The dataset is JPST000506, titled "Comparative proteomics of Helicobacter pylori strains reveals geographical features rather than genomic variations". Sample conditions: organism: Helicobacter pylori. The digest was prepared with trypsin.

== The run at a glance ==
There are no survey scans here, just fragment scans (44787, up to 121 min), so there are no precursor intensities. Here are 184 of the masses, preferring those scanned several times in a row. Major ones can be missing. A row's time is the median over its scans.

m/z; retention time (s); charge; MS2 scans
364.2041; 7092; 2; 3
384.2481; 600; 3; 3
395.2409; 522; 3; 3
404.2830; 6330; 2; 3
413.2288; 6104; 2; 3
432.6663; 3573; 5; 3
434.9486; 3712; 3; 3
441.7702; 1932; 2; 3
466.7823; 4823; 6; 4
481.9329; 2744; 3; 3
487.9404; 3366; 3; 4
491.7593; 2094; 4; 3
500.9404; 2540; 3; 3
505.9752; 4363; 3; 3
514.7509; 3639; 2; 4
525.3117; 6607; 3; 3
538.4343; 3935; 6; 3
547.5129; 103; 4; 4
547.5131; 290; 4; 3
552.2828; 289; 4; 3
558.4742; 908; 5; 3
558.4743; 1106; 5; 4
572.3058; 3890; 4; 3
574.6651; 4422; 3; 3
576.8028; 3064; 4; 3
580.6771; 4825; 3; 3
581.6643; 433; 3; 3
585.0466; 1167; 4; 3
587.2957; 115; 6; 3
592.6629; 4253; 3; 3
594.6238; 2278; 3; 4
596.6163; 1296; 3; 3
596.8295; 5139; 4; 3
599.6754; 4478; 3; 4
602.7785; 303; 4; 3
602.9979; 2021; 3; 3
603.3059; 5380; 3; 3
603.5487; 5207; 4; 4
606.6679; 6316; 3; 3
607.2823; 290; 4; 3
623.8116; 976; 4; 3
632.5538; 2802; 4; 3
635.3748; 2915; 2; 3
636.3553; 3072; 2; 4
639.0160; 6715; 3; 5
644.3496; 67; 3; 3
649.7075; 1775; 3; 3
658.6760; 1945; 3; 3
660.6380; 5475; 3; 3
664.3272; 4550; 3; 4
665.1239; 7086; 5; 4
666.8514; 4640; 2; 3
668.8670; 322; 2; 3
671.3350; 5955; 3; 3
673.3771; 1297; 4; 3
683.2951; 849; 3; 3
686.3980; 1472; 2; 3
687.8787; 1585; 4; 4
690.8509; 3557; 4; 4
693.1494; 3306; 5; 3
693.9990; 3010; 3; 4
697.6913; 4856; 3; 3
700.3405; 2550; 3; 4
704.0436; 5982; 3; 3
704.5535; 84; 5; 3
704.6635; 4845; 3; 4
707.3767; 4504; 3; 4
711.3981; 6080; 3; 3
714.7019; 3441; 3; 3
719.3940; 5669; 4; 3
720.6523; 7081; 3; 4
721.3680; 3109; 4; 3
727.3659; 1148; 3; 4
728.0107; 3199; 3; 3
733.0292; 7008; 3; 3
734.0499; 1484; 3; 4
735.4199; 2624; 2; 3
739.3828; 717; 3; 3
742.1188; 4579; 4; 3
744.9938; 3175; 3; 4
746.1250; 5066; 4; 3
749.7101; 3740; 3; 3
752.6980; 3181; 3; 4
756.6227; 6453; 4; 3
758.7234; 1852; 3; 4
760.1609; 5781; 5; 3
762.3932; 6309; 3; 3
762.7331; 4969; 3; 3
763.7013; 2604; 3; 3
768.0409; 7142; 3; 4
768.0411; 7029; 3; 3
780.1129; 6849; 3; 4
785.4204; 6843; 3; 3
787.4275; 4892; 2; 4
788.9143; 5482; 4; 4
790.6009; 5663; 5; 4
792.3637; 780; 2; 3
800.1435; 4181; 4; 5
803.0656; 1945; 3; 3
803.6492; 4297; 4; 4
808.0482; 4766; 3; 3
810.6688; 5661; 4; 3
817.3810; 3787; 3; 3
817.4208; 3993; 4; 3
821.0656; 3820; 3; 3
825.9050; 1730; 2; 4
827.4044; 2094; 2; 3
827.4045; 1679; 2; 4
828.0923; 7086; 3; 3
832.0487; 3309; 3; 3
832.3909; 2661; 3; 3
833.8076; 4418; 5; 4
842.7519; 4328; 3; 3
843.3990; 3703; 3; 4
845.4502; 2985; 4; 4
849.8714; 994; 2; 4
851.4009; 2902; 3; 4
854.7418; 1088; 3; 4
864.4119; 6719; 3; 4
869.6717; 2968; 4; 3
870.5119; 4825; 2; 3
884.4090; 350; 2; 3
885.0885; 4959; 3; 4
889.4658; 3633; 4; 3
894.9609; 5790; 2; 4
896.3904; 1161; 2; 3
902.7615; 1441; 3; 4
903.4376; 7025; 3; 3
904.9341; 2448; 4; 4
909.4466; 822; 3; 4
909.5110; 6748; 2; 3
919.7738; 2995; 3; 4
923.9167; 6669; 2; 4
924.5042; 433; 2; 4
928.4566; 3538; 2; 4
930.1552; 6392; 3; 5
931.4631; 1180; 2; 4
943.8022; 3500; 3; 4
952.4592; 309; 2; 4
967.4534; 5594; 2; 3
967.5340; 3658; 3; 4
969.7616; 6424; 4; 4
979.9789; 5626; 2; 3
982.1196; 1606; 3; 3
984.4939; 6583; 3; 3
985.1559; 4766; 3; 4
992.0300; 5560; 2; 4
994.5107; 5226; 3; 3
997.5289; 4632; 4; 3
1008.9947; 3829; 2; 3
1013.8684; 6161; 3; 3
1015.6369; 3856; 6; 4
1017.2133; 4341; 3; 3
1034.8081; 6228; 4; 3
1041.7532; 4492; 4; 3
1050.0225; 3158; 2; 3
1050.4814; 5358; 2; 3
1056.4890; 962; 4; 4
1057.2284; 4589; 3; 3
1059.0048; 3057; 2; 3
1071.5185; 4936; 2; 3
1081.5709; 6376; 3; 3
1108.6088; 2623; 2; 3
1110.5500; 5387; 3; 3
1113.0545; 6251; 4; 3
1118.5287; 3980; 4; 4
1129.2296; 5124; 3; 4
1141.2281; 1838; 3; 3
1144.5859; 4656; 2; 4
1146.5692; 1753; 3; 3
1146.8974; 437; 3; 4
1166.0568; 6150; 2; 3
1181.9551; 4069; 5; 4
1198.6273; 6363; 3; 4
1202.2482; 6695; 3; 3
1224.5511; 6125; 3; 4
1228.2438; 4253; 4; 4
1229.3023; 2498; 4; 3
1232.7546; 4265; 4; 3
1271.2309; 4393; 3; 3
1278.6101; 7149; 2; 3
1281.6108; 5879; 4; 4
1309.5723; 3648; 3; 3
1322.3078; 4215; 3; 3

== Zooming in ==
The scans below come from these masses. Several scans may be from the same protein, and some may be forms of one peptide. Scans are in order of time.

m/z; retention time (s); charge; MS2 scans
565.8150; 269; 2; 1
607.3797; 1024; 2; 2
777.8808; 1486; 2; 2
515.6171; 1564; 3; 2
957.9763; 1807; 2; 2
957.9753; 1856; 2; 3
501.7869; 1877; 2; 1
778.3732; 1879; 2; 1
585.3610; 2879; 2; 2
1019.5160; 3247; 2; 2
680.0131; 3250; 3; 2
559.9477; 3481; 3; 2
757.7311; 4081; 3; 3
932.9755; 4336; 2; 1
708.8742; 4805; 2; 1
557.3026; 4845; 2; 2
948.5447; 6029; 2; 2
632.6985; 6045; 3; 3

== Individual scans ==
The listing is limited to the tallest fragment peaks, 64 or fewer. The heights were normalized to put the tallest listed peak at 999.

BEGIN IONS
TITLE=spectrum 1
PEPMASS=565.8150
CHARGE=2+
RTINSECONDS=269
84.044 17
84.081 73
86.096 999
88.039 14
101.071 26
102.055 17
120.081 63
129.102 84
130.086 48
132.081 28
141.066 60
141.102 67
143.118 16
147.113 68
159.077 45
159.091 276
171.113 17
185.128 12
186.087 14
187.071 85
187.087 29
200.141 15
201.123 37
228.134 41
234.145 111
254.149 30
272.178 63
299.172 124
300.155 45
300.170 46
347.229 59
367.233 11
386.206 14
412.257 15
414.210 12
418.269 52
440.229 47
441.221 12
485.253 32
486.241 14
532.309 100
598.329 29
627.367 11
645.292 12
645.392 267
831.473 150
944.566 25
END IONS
Identified fragments:
mz,ion
147.113,y1 +K
234.145,y2 +S
347.229,y3 +L
418.269,y4 +A
532.309,y5 +N
645.392,y6 +L
831.473,y7 +W
944.566,y8 +L
187.071,b2 +AD
300.155,b3 +L
486.241,b4 +W
129.102,y1-H2O
130.086,y1-NH3
159.077,a2
185.128,int AL
186.087,int NA
200.141,int LN-CO
201.123,int LS
228.134,int LN
272.178,int LW-CO
299.172,int LNA
300.170,int LW
386.206,int NALS
412.257,int LNAL
414.210,int WLN
485.253,int WLNA
84.081,immonium K-NH3
86.096,immonium L/I
88.039,immonium D
159.091,immonium W
Possible sequences: {"ADLWLNALSK": "99%"}
From: Glycosyltransferase family 8 protein (F7218_06430, A0A7K1P199)

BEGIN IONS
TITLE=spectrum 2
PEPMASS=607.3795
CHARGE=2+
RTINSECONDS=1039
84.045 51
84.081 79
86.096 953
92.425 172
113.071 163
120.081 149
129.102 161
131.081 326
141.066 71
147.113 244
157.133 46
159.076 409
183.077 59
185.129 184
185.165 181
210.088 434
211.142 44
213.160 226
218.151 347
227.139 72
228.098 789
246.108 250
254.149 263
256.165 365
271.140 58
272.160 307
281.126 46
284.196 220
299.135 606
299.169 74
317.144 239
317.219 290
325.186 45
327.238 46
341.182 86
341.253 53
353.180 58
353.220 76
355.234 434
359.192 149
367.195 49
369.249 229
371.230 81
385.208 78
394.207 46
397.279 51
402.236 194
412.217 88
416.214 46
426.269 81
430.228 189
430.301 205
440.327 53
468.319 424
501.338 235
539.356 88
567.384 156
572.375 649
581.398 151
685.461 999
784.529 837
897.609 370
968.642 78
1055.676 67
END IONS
Identified fragments:
mz,ion
147.113,y1 +K
218.151,y2 +A
317.219,y3 +V
430.301,y4 +L
501.338,y5 +A
572.375,y6 +A
685.461,y7 +L
784.529,y8 +V
897.609,y9 +L
968.642,y10 +A
1055.676,y11 +S
159.076,b2 +AS
246.108,b3 +S
317.144,b4 +A
430.228,b5 +L
129.102,y1-H2O
141.066,b2-H2O
228.098,b3-H2O
299.135,b4-H2O
412.217,b5-H2O
131.081,a2
402.236,a5
157.133,int AL-CO
185.129,int AL
185.165,int LV-CO
213.160,int LV
254.149,int SAL-H2O
256.165,int LAA
272.160,int SAL
284.196,int ALV
355.234,int VLAA
359.192,int SSAL
369.249,int LAAL
371.230,int SALV
397.279,int ALVL
84.081,immonium K-NH3
86.096,immonium L/I
Possible sequences: {"ASSALVLAALVAK": "99%"}
From: UDP-N-acetylglucosamine 1-carboxyvinyltransferase (mur, A0A238GUZ1)

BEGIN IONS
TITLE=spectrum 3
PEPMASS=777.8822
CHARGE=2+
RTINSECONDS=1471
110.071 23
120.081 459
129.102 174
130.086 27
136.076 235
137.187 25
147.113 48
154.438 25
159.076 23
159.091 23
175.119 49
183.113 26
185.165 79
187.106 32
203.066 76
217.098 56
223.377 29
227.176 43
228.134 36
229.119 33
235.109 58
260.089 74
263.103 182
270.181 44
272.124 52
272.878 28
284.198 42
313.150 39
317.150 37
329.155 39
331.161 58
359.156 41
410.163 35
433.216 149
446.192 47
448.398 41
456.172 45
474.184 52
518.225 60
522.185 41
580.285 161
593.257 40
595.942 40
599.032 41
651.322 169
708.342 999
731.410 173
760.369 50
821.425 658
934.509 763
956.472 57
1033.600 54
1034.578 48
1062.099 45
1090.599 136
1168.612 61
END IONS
Identified fragments:
mz,ion
175.119,y1 +R
433.216,y4 +SNG
580.285,y5 +F
651.322,y6 +A
708.342,y7 +G
821.425,y8 +L
934.509,y9 +L
1090.599,y11 +GV
263.103,b2 +FD
522.185,b5 +SDG
329.155,y3-NH3
235.109,a2
203.066,int DS
227.176,int LL
260.089,int SDG
270.181,int GVL
272.124,int DGV
284.198,int LLG
359.156,int SDGV
120.081,immonium F
Possible sequences: {"FDSDGVLLGAFSNGR": "99%"}
From: Flagellar hook protein FlgE (flgE, P50610)

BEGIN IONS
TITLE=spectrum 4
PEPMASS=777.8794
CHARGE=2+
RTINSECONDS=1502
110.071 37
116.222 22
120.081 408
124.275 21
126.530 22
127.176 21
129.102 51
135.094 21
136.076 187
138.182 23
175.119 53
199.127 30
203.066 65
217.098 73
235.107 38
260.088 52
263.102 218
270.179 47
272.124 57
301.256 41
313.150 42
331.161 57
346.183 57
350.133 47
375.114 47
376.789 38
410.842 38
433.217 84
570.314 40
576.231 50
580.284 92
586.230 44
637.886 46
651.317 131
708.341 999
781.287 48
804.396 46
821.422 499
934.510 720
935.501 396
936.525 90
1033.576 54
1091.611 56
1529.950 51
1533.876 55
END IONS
The same precursor as scan 3. Recurring here: scan 3's b2, y1, y4, y5, y6, y7, y8 and y9.
Identified fragments:
mz,ion
175.119,y1 +R
346.183,y3 +NG
433.217,y4 +S
580.284,y5 +F
651.317,y6 +A
708.341,y7 +G
821.422,y8 +L
934.510,y9 +L
1033.576,y10 +V
263.102,b2 +FD
350.133,b3 +S
804.396,y8-NH3
235.107,a2
203.066,int DS
260.088,int SDG
270.179,int GVL
272.124,int DGV
375.114,int DSDG
120.081,immonium F
935.501,y9 isotope
Possible sequences: {"FDSDGVLLGAFSNGR": "99%"}
From: Flagellar hook protein FlgE (flgE, P50610)

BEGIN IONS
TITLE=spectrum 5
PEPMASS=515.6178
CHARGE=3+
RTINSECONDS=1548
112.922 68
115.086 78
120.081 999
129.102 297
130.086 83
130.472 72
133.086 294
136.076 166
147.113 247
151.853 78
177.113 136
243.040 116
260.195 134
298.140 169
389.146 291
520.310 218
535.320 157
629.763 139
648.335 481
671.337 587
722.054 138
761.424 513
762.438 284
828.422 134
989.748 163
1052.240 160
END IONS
Identified fragments:
mz,ion
147.113,y1 +K
260.195,y2 +L
648.335,y5 +DC(+57.02)L
761.424,y6 +I
671.337,b6
129.102,y1-H2O
130.086,y1-NH3
389.146,int IDC(+57.02)
762.438,y6 isotope
Possible sequences: {"KAIENDLIDC(+57.02)LLK": "90%"}
From: Flagellar assembly protein FliH (B0X41_00695, A0AB36KE81)

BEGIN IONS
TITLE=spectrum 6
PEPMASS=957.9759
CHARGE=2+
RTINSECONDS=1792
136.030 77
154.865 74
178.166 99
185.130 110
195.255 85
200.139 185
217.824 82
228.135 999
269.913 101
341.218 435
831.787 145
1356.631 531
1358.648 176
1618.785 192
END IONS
Identified fragments:
mz,ion
1356.631,y14
228.135,b2 +IN
341.218,b3 +L
200.139,a2
185.130,int LA
Possible sequences: {"INLAFGSSGSFDGLTSVDK": "60%"}
From: Flagellar hook protein FlgE (flgE, P50610), if the peptide is right

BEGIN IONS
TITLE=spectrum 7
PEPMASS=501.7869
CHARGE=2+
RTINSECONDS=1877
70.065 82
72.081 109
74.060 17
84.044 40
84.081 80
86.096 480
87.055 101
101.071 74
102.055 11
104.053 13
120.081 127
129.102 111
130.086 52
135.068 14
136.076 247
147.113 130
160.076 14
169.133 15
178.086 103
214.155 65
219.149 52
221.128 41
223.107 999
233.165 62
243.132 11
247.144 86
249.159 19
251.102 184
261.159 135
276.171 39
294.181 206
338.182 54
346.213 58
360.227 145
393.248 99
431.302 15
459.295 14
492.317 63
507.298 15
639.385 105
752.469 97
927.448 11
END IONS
Identified fragments:
mz,ion
147.113,y1 +K
294.181,y2 +F
393.248,y3 +V
492.317,y4 +V
639.385,y5 +F
752.469,y6 +L
251.102,b2 +SY
129.102,y1-H2O
130.086,y1-NH3
276.171,y2-H2O
223.107,a2
219.149,int FV-CO
233.165,int LF-CO
247.144,int FV
261.159,int LF
346.213,int FVV
360.227,int LFV
459.295,int LFVV
72.081,immonium V
84.081,immonium K-NH3
86.096,immonium L/I
120.081,immonium F
136.076,immonium Y
Possible sequences: {"SYLFVVFK": "99%"}
From: Glycosyltransferase family 8 protein (F7218_06430, A0A7K1P199)

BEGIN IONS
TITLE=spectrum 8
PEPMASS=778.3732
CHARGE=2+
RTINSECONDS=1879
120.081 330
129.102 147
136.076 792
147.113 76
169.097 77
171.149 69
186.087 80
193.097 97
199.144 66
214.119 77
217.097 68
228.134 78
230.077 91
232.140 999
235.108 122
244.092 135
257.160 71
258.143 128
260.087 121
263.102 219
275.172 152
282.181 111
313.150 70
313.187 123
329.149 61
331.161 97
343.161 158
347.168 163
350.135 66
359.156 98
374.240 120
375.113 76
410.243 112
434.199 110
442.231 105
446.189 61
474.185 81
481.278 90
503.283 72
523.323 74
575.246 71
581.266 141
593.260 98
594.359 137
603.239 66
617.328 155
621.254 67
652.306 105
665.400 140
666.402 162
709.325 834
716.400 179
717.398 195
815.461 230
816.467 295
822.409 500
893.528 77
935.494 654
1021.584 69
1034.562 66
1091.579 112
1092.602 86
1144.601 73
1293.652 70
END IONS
Against scan 3, the neutral mass is about 0.98 Da heavier. Recurring here: that scan's b2. Moved by the same mass: that scan's y4 to 434.199, y5 to 581.266, y6 to 652.306, y7 to 709.325, y8 to 822.409.
Identified fragments:
mz,ion
232.140,y2 +GR
347.168,y3 +N(+0.98)
434.199,y4 +S
581.266,y5 +F
652.306,y6 +A
709.325,y7 +G
822.409,y8 +L
935.494,y9 +L
1034.562,y10 +V
1091.579,y11 +G
1293.652,y13 +SD
263.102,b2 +FD
350.135,b3 +S
621.254,b6 +DGV
603.239,b6-H2O
235.108,a2
593.260,a6
260.087,int SDG
359.156,int SDGV
375.113,int DSDG
120.081,immonium F
Possible sequences: {"FDSDGVLLGAFSN(+0.98)GR": "99%"}
From: Flagellar hook protein FlgE (flgE, P50610)

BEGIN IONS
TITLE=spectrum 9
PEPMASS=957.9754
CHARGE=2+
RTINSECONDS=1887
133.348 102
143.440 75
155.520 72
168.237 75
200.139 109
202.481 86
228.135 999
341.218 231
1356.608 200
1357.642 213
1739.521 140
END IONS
Identified fragments:
mz,ion
1356.608,y14
228.135,b2 +IN
341.218,b3 +L
200.139,a2
Possible sequences: {"INLAFGSSGSFDGLTSVDK": "60%"}
From: Flagellar hook protein FlgE (flgE, P50610), if the peptide is right

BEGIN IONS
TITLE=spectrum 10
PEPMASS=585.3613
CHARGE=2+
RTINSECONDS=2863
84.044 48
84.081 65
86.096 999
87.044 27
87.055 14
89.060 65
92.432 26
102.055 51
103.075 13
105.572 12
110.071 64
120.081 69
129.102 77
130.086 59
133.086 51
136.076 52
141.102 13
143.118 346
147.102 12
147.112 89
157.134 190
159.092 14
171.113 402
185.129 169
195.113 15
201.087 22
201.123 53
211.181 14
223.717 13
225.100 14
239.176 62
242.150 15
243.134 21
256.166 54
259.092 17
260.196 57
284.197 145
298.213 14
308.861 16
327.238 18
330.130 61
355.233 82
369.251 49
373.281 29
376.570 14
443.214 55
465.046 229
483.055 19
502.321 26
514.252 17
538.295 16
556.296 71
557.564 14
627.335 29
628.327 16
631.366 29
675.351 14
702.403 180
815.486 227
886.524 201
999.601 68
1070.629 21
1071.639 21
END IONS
Identified fragments:
mz,ion
147.112,y1 +K
260.196,y2 +L
373.281,y3 +L
502.321,y4 +E
631.366,y5 +E
702.403,y6 +A
815.486,y7 +L
886.524,y8 +A
999.601,y9 +L
171.113,b2 +VA
284.197,b3 +L
355.233,b4 +A
129.102,y1-H2O
130.086,y1-NH3
143.118,a2
327.238,a4
157.134,int AL-CO
185.129,int AL
201.087,int AE
243.134,int EL
256.166,int ALA
259.092,int EE
298.213,int LAL
330.130,int AEE
369.251,int ALAL
443.214,int LAEE
84.044,immonium E-H2O
84.081,immonium K-NH3
86.096,immonium L/I
102.055,immonium E
Possible sequences: {"VALALAEELLK": "99%"}
From: Flagellar assembly protein FliH (B0X41_00695, A0AB36KE81)

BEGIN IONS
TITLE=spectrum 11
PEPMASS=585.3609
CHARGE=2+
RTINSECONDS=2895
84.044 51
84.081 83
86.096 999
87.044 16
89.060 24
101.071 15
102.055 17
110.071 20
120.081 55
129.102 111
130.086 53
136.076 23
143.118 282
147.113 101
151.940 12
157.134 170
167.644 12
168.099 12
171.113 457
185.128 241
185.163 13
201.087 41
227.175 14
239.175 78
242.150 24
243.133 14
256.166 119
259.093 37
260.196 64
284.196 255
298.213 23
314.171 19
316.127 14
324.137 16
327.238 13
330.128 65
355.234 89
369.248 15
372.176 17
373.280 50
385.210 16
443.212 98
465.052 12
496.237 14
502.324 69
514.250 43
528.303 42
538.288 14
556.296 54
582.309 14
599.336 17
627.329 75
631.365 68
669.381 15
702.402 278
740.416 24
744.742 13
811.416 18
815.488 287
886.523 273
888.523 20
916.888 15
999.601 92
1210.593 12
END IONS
The same precursor as scan 10. The peaks in common include scan 10's y2, y3, y4, y5, y6, y7, y8 and y9.
Identified fragments:
mz,ion
147.113,y1 +K
260.196,y2 +L
373.280,y3 +L
502.324,y4 +E
631.365,y5 +E
702.402,y6 +A
815.488,y7 +L
886.523,y8 +A
999.601,y9 +L
171.113,b2 +VA
284.196,b3 +L
355.234,b4 +A
129.102,y1-H2O
130.086,y1-NH3
143.118,a2
327.238,a4
157.134,int AL-CO
185.128,int AL
201.087,int AE
227.175,int LL
243.133,int EL
256.166,int ALA
259.093,int EE
298.213,int LAL
314.171,int LAE
330.128,int AEE
369.248,int ALAL
372.176,int EEL
385.210,int ALAE
443.212,int LAEE
84.044,immonium E-H2O
84.081,immonium K-NH3
86.096,immonium L/I
102.055,immonium E
Possible sequences: {"VALALAEELLK": "99%"}
From: Flagellar assembly protein FliH (B0X41_00695, A0AB36KE81)

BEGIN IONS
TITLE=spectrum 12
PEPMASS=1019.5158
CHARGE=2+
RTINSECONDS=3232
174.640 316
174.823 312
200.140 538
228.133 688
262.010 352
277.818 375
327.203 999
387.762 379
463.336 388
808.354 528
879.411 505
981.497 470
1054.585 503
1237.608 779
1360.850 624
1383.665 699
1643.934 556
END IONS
Identified fragments:
mz,ion
808.354,y7
879.411,y8 +A
1383.665,y14
228.133,b2 +NI
327.203,b3 +V
1237.608,y12-H2O
200.140,a2
Possible sequences: {"NIVVTQAGTGAFANFLDGDK": "90%"}
From: Flagellar hook protein FlgE (flgE, P50610)

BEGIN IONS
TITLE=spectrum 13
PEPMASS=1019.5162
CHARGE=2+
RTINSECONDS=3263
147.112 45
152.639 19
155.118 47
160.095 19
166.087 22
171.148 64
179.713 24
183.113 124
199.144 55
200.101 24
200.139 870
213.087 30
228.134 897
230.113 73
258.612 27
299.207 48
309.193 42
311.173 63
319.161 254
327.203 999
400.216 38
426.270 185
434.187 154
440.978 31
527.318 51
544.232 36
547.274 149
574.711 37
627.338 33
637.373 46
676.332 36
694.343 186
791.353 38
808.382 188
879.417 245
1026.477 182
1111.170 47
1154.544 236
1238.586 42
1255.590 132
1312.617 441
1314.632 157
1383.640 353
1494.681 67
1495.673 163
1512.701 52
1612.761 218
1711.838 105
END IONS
Same precursor as scan 12. Shared peaks include that scan's b2, b3, y8 and y14.
Identified fragments:
mz,ion
147.112,y1 +K
319.161,y3 +GD
434.187,y4 +D
547.274,y5 +L
694.343,y6 +F
808.382,y7 +N
879.417,y8 +A
1026.477,y9 +F
1154.544,y11 +GA
1255.590,y12 +T
1312.617,y13 +G
1383.640,y14 +A
1612.761,y16 +TQ
1711.838,y17 +V
228.134,b2 +NI
327.203,b3 +V
426.270,b4 +V
527.318,b5 +T
676.332,y6-H2O
791.353,y7-NH3
1494.681,y15-NH3
309.193,b3-H2O
637.373,b6-H2O
200.139,a2
299.207,a3
171.148,int VV-CO
199.144,int VV
200.101,int QA
230.113,int TQ
400.216,int VTQA
Possible sequences: {"NIVVTQAGTGAFANFLDGDK": "99%"}
From: Flagellar hook protein FlgE (flgE, P50610)

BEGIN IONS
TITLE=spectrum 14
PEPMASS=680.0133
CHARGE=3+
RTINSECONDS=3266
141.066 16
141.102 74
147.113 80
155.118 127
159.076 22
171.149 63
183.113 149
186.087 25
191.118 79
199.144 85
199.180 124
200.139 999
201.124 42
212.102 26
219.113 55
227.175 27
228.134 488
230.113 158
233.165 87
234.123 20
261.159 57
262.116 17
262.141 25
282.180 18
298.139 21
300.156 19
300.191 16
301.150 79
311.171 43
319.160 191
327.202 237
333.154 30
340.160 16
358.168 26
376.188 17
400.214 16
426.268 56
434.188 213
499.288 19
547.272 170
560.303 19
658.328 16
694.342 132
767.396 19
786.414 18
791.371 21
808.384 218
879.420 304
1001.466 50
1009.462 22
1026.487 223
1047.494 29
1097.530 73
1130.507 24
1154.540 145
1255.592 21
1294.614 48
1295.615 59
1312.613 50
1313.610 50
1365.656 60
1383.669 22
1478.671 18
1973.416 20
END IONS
Same neutral mass as scan 13, at another charge and at about the same time. The peaks in common include scan 13's y6, y7, y8, y9, y11, y12, y13 and y14.
Identified fragments:
mz,ion
147.113,y1 +K
262.141,y2 +D
319.160,y3 +G
434.188,y4 +D
547.272,y5 +L
694.342,y6 +F
808.384,y7 +N
879.420,y8 +A
1026.487,y9 +F
1097.530,y10 +A
1154.540,y11 +G
1255.592,y12 +T
1312.613,y13 +G
1383.669,y14 +A
228.134,b2 +NI
327.202,b3 +V
426.268,b4 +V
301.150,y3-H2O
1009.462,y9-NH3
1294.614,y13-H2O
1365.656,y14-H2O
200.139,a2
141.066,int GT-H2O
159.076,int GT
171.149,int VV-CO
183.113,int VT-H2O
186.087,int AN
191.118,int AF-CO
199.144,int VV
201.124,int VT
212.102,int TQ-H2O
219.113,int AF
230.113,int TQ
233.165,int FL-CO
234.123,int NF-CO
261.159,int FL
262.116,int NF
282.180,int VVT-H2O
300.191,int VVT
333.154,int FAN
358.168,int TQAG
376.188,int FLD
400.214,int VTQA
1295.615,y13-H2O isotope
1313.610,y13 isotope
Possible sequences: {"NIVVTQAGTGAFANFLDGDK": "99%"}
From: Flagellar hook protein FlgE (flgE, P50610)

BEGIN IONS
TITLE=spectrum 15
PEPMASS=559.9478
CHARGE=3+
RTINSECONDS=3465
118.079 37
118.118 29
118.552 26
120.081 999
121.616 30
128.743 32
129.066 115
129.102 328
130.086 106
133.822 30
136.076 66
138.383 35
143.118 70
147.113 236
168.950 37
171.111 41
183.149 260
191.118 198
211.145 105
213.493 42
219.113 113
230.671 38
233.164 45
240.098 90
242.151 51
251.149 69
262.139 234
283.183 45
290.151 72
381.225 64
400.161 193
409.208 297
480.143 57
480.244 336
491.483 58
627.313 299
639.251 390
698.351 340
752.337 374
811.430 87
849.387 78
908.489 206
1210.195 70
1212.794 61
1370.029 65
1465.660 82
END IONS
Identified fragments:
mz,ion
147.113,y1 +K
262.139,y2 +D
409.208,y3 +F
480.244,y4 +A
627.313,y5 +F
698.351,y6 +A
811.430,y7 +I
908.489,y8 +P
129.102,y1-H2O
130.086,y1-NH3
240.098,b2-H2O
639.251,b5-H2O
752.337,b6-H2O
849.387,b7-H2O
183.149,int IP-CO
191.118,int AF-CO
211.145,int IP
219.113,int AF
251.149,int HI
290.151,int AFA
400.161,int DFH
120.081,immonium F
Possible sequences: {"EQDFHIPIAFAFDK": "99%"}
From: Glycosyltransferase family 8 protein (F7218_06430, A0A7K1P199)

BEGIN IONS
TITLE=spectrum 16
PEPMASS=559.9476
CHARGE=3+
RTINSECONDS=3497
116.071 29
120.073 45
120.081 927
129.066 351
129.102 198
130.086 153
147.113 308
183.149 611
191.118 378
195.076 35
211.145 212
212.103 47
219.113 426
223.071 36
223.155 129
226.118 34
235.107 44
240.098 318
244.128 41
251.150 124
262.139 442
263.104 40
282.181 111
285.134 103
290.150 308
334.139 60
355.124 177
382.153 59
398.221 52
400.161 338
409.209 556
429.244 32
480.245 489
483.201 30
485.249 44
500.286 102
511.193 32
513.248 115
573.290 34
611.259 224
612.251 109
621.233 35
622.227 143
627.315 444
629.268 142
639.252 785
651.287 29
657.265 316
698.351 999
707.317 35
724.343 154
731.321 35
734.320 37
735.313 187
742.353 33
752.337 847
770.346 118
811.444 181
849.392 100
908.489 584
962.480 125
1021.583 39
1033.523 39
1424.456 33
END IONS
Same precursor as scan 15. Recurring here: scan 15's y1, y2, y3, y4, y5, y6 and y8.
Identified fragments:
mz,ion
147.113,y1 +K
262.139,y2 +D
409.209,y3 +F
480.245,y4 +A
627.315,y5 +F
698.351,y6 +A
908.489,y8 +PI
657.265,b5
770.346,b6 +I
129.102,y1-H2O
130.086,y1-NH3
244.128,y2-H2O
240.098,b2-H2O
355.124,b3-H2O
639.252,b5-H2O
752.337,b6-H2O
849.392,b7-H2O
962.480,b8-H2O
629.268,a5
742.353,a6
183.149,int IP-CO
191.118,int AF-CO
211.145,int IP
219.113,int AF
223.155,int HI-CO
235.107,int DF-CO
251.150,int HI
263.104,int DF
282.181,int PIA
285.134,int FH
290.150,int AFA
334.139,int AFD
398.221,int FHI
400.161,int DFH
429.244,int PIAF
500.286,int PIAFA
513.248,int DFHI
120.081,immonium F
Possible sequences: {"EQDFHIPIAFAFDK": "99%"}
From: Glycosyltransferase family 8 protein (F7218_06430, A0A7K1P199)

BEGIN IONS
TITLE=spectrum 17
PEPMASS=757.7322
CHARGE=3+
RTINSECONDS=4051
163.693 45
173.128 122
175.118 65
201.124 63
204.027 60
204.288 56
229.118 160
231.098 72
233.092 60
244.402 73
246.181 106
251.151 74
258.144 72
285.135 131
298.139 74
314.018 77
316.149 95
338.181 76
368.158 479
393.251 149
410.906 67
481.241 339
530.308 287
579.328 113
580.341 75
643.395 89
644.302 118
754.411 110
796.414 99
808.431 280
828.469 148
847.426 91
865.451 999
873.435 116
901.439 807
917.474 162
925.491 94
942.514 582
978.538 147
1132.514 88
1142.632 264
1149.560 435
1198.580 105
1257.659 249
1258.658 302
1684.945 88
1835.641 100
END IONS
Identified fragments:
mz,ion
246.181,y2 +VK
393.251,y3 +F
530.308,y4 +H
643.395,y5 +L
828.469,y7 +AN
942.514,y8 +N
1142.632,y10 +SL
1257.659,y11 +D
231.098,b2 +TE
368.158,b3 +H
481.241,b4 +L
644.302,b5 +Y
901.439,b8 +SGL
925.491,y8-NH3
1198.580,b11-H2O
873.435,a8
173.128,int SL-CO
201.124,int SL
229.118,int ID
251.151,int HL
258.144,int SGL
285.135,int HF
298.139,int IDS-H2O
316.149,int IDS
1258.658,y11 isotope
Possible sequences: {"TEHLYSGLIDSLNANLHFVK": "99%"}
From: Sodium:calcium antiporter (AM496_07515, A0ABD4B3S0)

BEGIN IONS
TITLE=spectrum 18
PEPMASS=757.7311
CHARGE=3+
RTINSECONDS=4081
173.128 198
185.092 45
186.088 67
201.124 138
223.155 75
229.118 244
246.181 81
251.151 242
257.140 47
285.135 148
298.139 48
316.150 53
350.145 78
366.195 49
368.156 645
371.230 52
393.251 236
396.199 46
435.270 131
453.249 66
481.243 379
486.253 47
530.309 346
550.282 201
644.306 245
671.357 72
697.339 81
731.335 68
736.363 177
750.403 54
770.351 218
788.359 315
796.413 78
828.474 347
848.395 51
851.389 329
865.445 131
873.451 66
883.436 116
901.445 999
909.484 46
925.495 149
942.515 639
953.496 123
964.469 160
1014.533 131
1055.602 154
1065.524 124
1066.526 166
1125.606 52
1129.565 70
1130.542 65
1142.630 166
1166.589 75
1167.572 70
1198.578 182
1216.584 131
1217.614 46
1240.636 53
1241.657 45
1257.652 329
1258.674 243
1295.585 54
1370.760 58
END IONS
Same precursor as scan 17. Shared peaks include that scan's b8, y2, y3, y4, y7, y8, y10 and y11.
Identified fragments:
mz,ion
246.181,y2 +VK
393.251,y3 +F
530.309,y4 +H
828.474,y7 +ANL
942.515,y8 +N
1055.602,y9 +L
1142.630,y10 +S
1257.652,y11 +D
1370.760,y12 +I
368.156,b3 +TEH
481.243,b4 +L
644.306,b5 +Y
731.335,b6 +S
788.359,b7 +G
901.445,b8 +L
1014.533,b9 +I
1129.565,b10 +D
1216.584,b11 +S
257.140,y4-NH3 2+
925.495,y8-NH3
1125.606,y10-NH3
1240.636,y11-NH3
350.145,b3-H2O
770.351,b7-H2O
883.436,b8-H2O
1198.578,b11-H2O
453.249,a4
873.451,a8
173.128,int SL-CO
186.088,int NA
201.124,int SL
223.155,int HL-CO
229.118,int ID
251.151,int HL
285.135,int HF
298.139,int IDS-H2O
316.150,int IDS
371.230,int SGLI
1241.657,y11-NH3 isotope
1258.674,y11 isotope
Possible sequences: {"TEHLYSGLIDSLNANLHFVK": "99%"}
From: Sodium:calcium antiporter (AM496_07515, A0ABD4B3S0)

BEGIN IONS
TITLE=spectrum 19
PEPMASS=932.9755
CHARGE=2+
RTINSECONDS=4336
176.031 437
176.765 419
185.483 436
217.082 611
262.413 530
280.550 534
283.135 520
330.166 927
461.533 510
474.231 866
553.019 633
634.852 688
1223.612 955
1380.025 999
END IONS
Identified fragments:
mz,ion
474.231,y4
1223.612,y11
217.082,b2 +TD
330.166,b3 +L
Possible sequences: {"TDLAIQGDGFFIISPDR": "90%"}
From: Flagellar hook protein FlgE (flgE, P50610)

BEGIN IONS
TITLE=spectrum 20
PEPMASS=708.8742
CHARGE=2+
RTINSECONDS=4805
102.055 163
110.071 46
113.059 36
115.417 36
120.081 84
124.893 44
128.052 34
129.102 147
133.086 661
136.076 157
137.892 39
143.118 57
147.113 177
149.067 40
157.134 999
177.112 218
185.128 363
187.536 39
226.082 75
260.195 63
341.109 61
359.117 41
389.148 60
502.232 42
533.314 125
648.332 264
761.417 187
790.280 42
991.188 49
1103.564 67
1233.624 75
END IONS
Against scan 5, the neutral mass is about 128.10 Da lighter. Shared peaks include scan 5's y1, y2, y5 and y6.
Identified fragments:
mz,ion
147.113,y1 +K
260.195,y2 +L
533.314,y4 +C(+57.02)L
648.332,y5 +D
761.417,y6 +I
1103.564,y9 +NDL
185.128,b2 +AI
129.102,y1-H2O
157.134,a2
341.109,int END-H2O
359.117,int END
389.148,int IDC(+57.02)
502.232,int LIDC(+57.02)
102.055,immonium E
Possible sequences: {"AIENDLIDC(+57.02)LLK": "99%"}
From: Flagellar assembly protein FliH (B0X41_00695, A0AB36KE81)

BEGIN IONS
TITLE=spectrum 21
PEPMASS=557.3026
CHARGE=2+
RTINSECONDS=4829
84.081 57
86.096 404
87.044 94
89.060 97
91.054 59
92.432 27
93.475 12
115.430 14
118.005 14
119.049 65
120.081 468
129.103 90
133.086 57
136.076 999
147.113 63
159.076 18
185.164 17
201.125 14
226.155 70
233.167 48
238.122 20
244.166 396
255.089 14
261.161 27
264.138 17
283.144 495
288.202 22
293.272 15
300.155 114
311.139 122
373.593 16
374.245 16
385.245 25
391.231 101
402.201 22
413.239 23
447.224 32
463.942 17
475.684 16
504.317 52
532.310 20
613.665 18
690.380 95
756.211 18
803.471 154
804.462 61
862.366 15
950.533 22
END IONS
Identified fragments:
mz,ion
147.113,y1 +K
244.166,y2 +P
391.231,y3 +F
504.317,y4 +L
690.380,y6 +AD
803.471,y7 +L
950.533,y8 +F
311.139,b2 +YF
129.103,y1-H2O
226.155,y2-H2O
283.144,a2
233.167,int FL-CO
261.161,int FL
300.155,int LAD
413.239,int LADL
447.224,int FLAD
84.081,immonium K-NH3
86.096,immonium L/I
120.081,immonium F
136.076,immonium Y
804.462,y7 isotope
Possible sequences: {"YFLADLFPK": "99%"}
From: Glycosyltransferase family 8 protein (F7218_06430, A0A7K1P199)

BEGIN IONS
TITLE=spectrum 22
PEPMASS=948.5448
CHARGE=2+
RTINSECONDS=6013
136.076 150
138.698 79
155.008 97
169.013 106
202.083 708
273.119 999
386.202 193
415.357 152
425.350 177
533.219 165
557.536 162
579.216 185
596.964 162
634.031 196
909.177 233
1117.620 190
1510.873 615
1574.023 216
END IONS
Identified fragments:
mz,ion
1510.873,y14
202.083,b2 +NS
273.119,b3 +A
386.202,b4 +L
Possible sequences: {"NSALPILAATLLSQQEVK": "60%"}
From: UDP-N-acetylglucosamine 1-carboxyvinyltransferase (mur, A0A238GUZ1), if the peptide is right

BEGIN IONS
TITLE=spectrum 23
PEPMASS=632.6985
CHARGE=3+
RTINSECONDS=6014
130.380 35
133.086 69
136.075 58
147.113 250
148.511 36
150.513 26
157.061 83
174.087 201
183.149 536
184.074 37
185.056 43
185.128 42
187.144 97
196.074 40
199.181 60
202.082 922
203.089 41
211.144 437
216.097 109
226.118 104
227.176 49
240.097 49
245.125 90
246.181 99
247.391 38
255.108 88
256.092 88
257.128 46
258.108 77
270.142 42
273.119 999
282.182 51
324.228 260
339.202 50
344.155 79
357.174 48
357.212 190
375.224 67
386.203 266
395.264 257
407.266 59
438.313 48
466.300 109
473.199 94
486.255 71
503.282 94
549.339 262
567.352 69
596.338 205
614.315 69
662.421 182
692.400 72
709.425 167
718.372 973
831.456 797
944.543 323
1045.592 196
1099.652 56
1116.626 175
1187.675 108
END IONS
Identified fragments:
mz,ion
147.113,y1 +K
246.181,y2 +V
375.224,y3 +E
503.282,y4 +Q
718.372,y6 +SQ
831.456,y7 +L
944.543,y8 +L
1045.592,y9 +T
1116.626,y10 +A
202.082,b2 +NS
273.119,b3 +A
386.203,b4 +L
596.338,b6 +PI
709.425,b7 +L
357.212,y3-H2O
486.255,y4-NH3
614.315,y5-NH3
184.074,b2-H2O
185.056,b2-NH3
255.108,b3-H2O
256.092,b3-NH3
692.400,b7-NH3
174.087,a2
245.125,a3
183.149,int LP-CO
185.128,int AL
199.181,int IL-CO
211.144,int LP
216.097,int SQ
227.176,int IL
240.097,int QE-H2O
257.128,int QQ
258.108,int QE
282.182,int ALP
324.228,int LPI
344.155,int SQQ
357.174,int QEV
395.264,int ALPI
466.300,int PILAA
473.199,int SQQE
567.352,int PILAAT
203.089,b2 isotope
Possible sequences: {"NSALPILAATLLSQQEVK": "99%"}
From: UDP-N-acetylglucosamine 1-carboxyvinyltransferase (mur, A0A238GUZ1)

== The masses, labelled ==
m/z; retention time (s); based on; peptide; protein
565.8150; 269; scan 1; ADLWLNALSK; Glycosyltransferase family 8 protein (A0A7K1P199)
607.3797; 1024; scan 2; ASSALVLAALVAK; mur
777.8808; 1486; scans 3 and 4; FDSDGVLLGAFSNGR; flgE
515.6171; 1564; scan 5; KAIENDLIDC(+57.02)LLK; Flagellar assembly protein FliH (A0AB36KE81)
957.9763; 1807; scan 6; INLAFGSSGSFDGLTSVDK (uncertain); flgE, if the peptide is right
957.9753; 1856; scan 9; INLAFGSSGSFDGLTSVDK (uncertain); flgE, if the peptide is right
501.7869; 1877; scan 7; SYLFVVFK; Glycosyltransferase family 8 protein (A0A7K1P199)
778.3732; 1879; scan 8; FDSDGVLLGAFSN(+0.98)GR; flgE
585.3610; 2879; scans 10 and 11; VALALAEELLK; Flagellar assembly protein FliH (A0AB36KE81)
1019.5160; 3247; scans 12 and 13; NIVVTQAGTGAFANFLDGDK; flgE
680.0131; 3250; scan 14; NIVVTQAGTGAFANFLDGDK; flgE
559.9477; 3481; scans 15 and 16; EQDFHIPIAFAFDK; Glycosyltransferase family 8 protein (A0A7K1P199)
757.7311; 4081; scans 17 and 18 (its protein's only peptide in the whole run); TEHLYSGLIDSLNANLHFVK; Sodium:calcium antiporter (A0ABD4B3S0) (rests on one peptide)
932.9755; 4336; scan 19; TDLAIQGDGFFIISPDR; flgE
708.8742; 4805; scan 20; AIENDLIDC(+57.02)LLK; Flagellar assembly protein FliH (A0AB36KE81)
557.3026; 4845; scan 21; YFLADLFPK; Glycosyltransferase family 8 protein (A0A7K1P199)
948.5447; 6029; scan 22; NSALPILAATLLSQQEVK (uncertain); mur, if the peptide is right
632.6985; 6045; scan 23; NSALPILAATLLSQQEVK; mur

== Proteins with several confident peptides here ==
- Scans 1, 7, 15, 16 and 21: 4 peptides of Glycosyltransferase family 8 protein (F7218_06430, A0A7K1P199). These scans cover residues 11-24, 112-120, 269-278 and 326-333 of its 398 residues.
- Scans 2 and 23: 2 peptides of UDP-N-acetylglucosamine 1-carboxyvinyltransferase (mur, A0A238GUZ1). These scans cover residues 23-40 and 375-387 of its 422 residues. Scan 22 may belong here too.
- Scans 3, 4, 8, 12, 13, 14 and 19: 3 peptides of Flagellar hook protein FlgE (flgE, P50610). These scans cover residues 93-109, 336-355 and 608-622 of its 718 residues. Scans 6 and 9 may belong here too.
- Scans 5, 10, 11 and 20: 3 peptides of Flagellar assembly protein FliH (B0X41_00695, A0AB36KE81). These scans cover residues 55-67 and 176-186 of its 259 residues.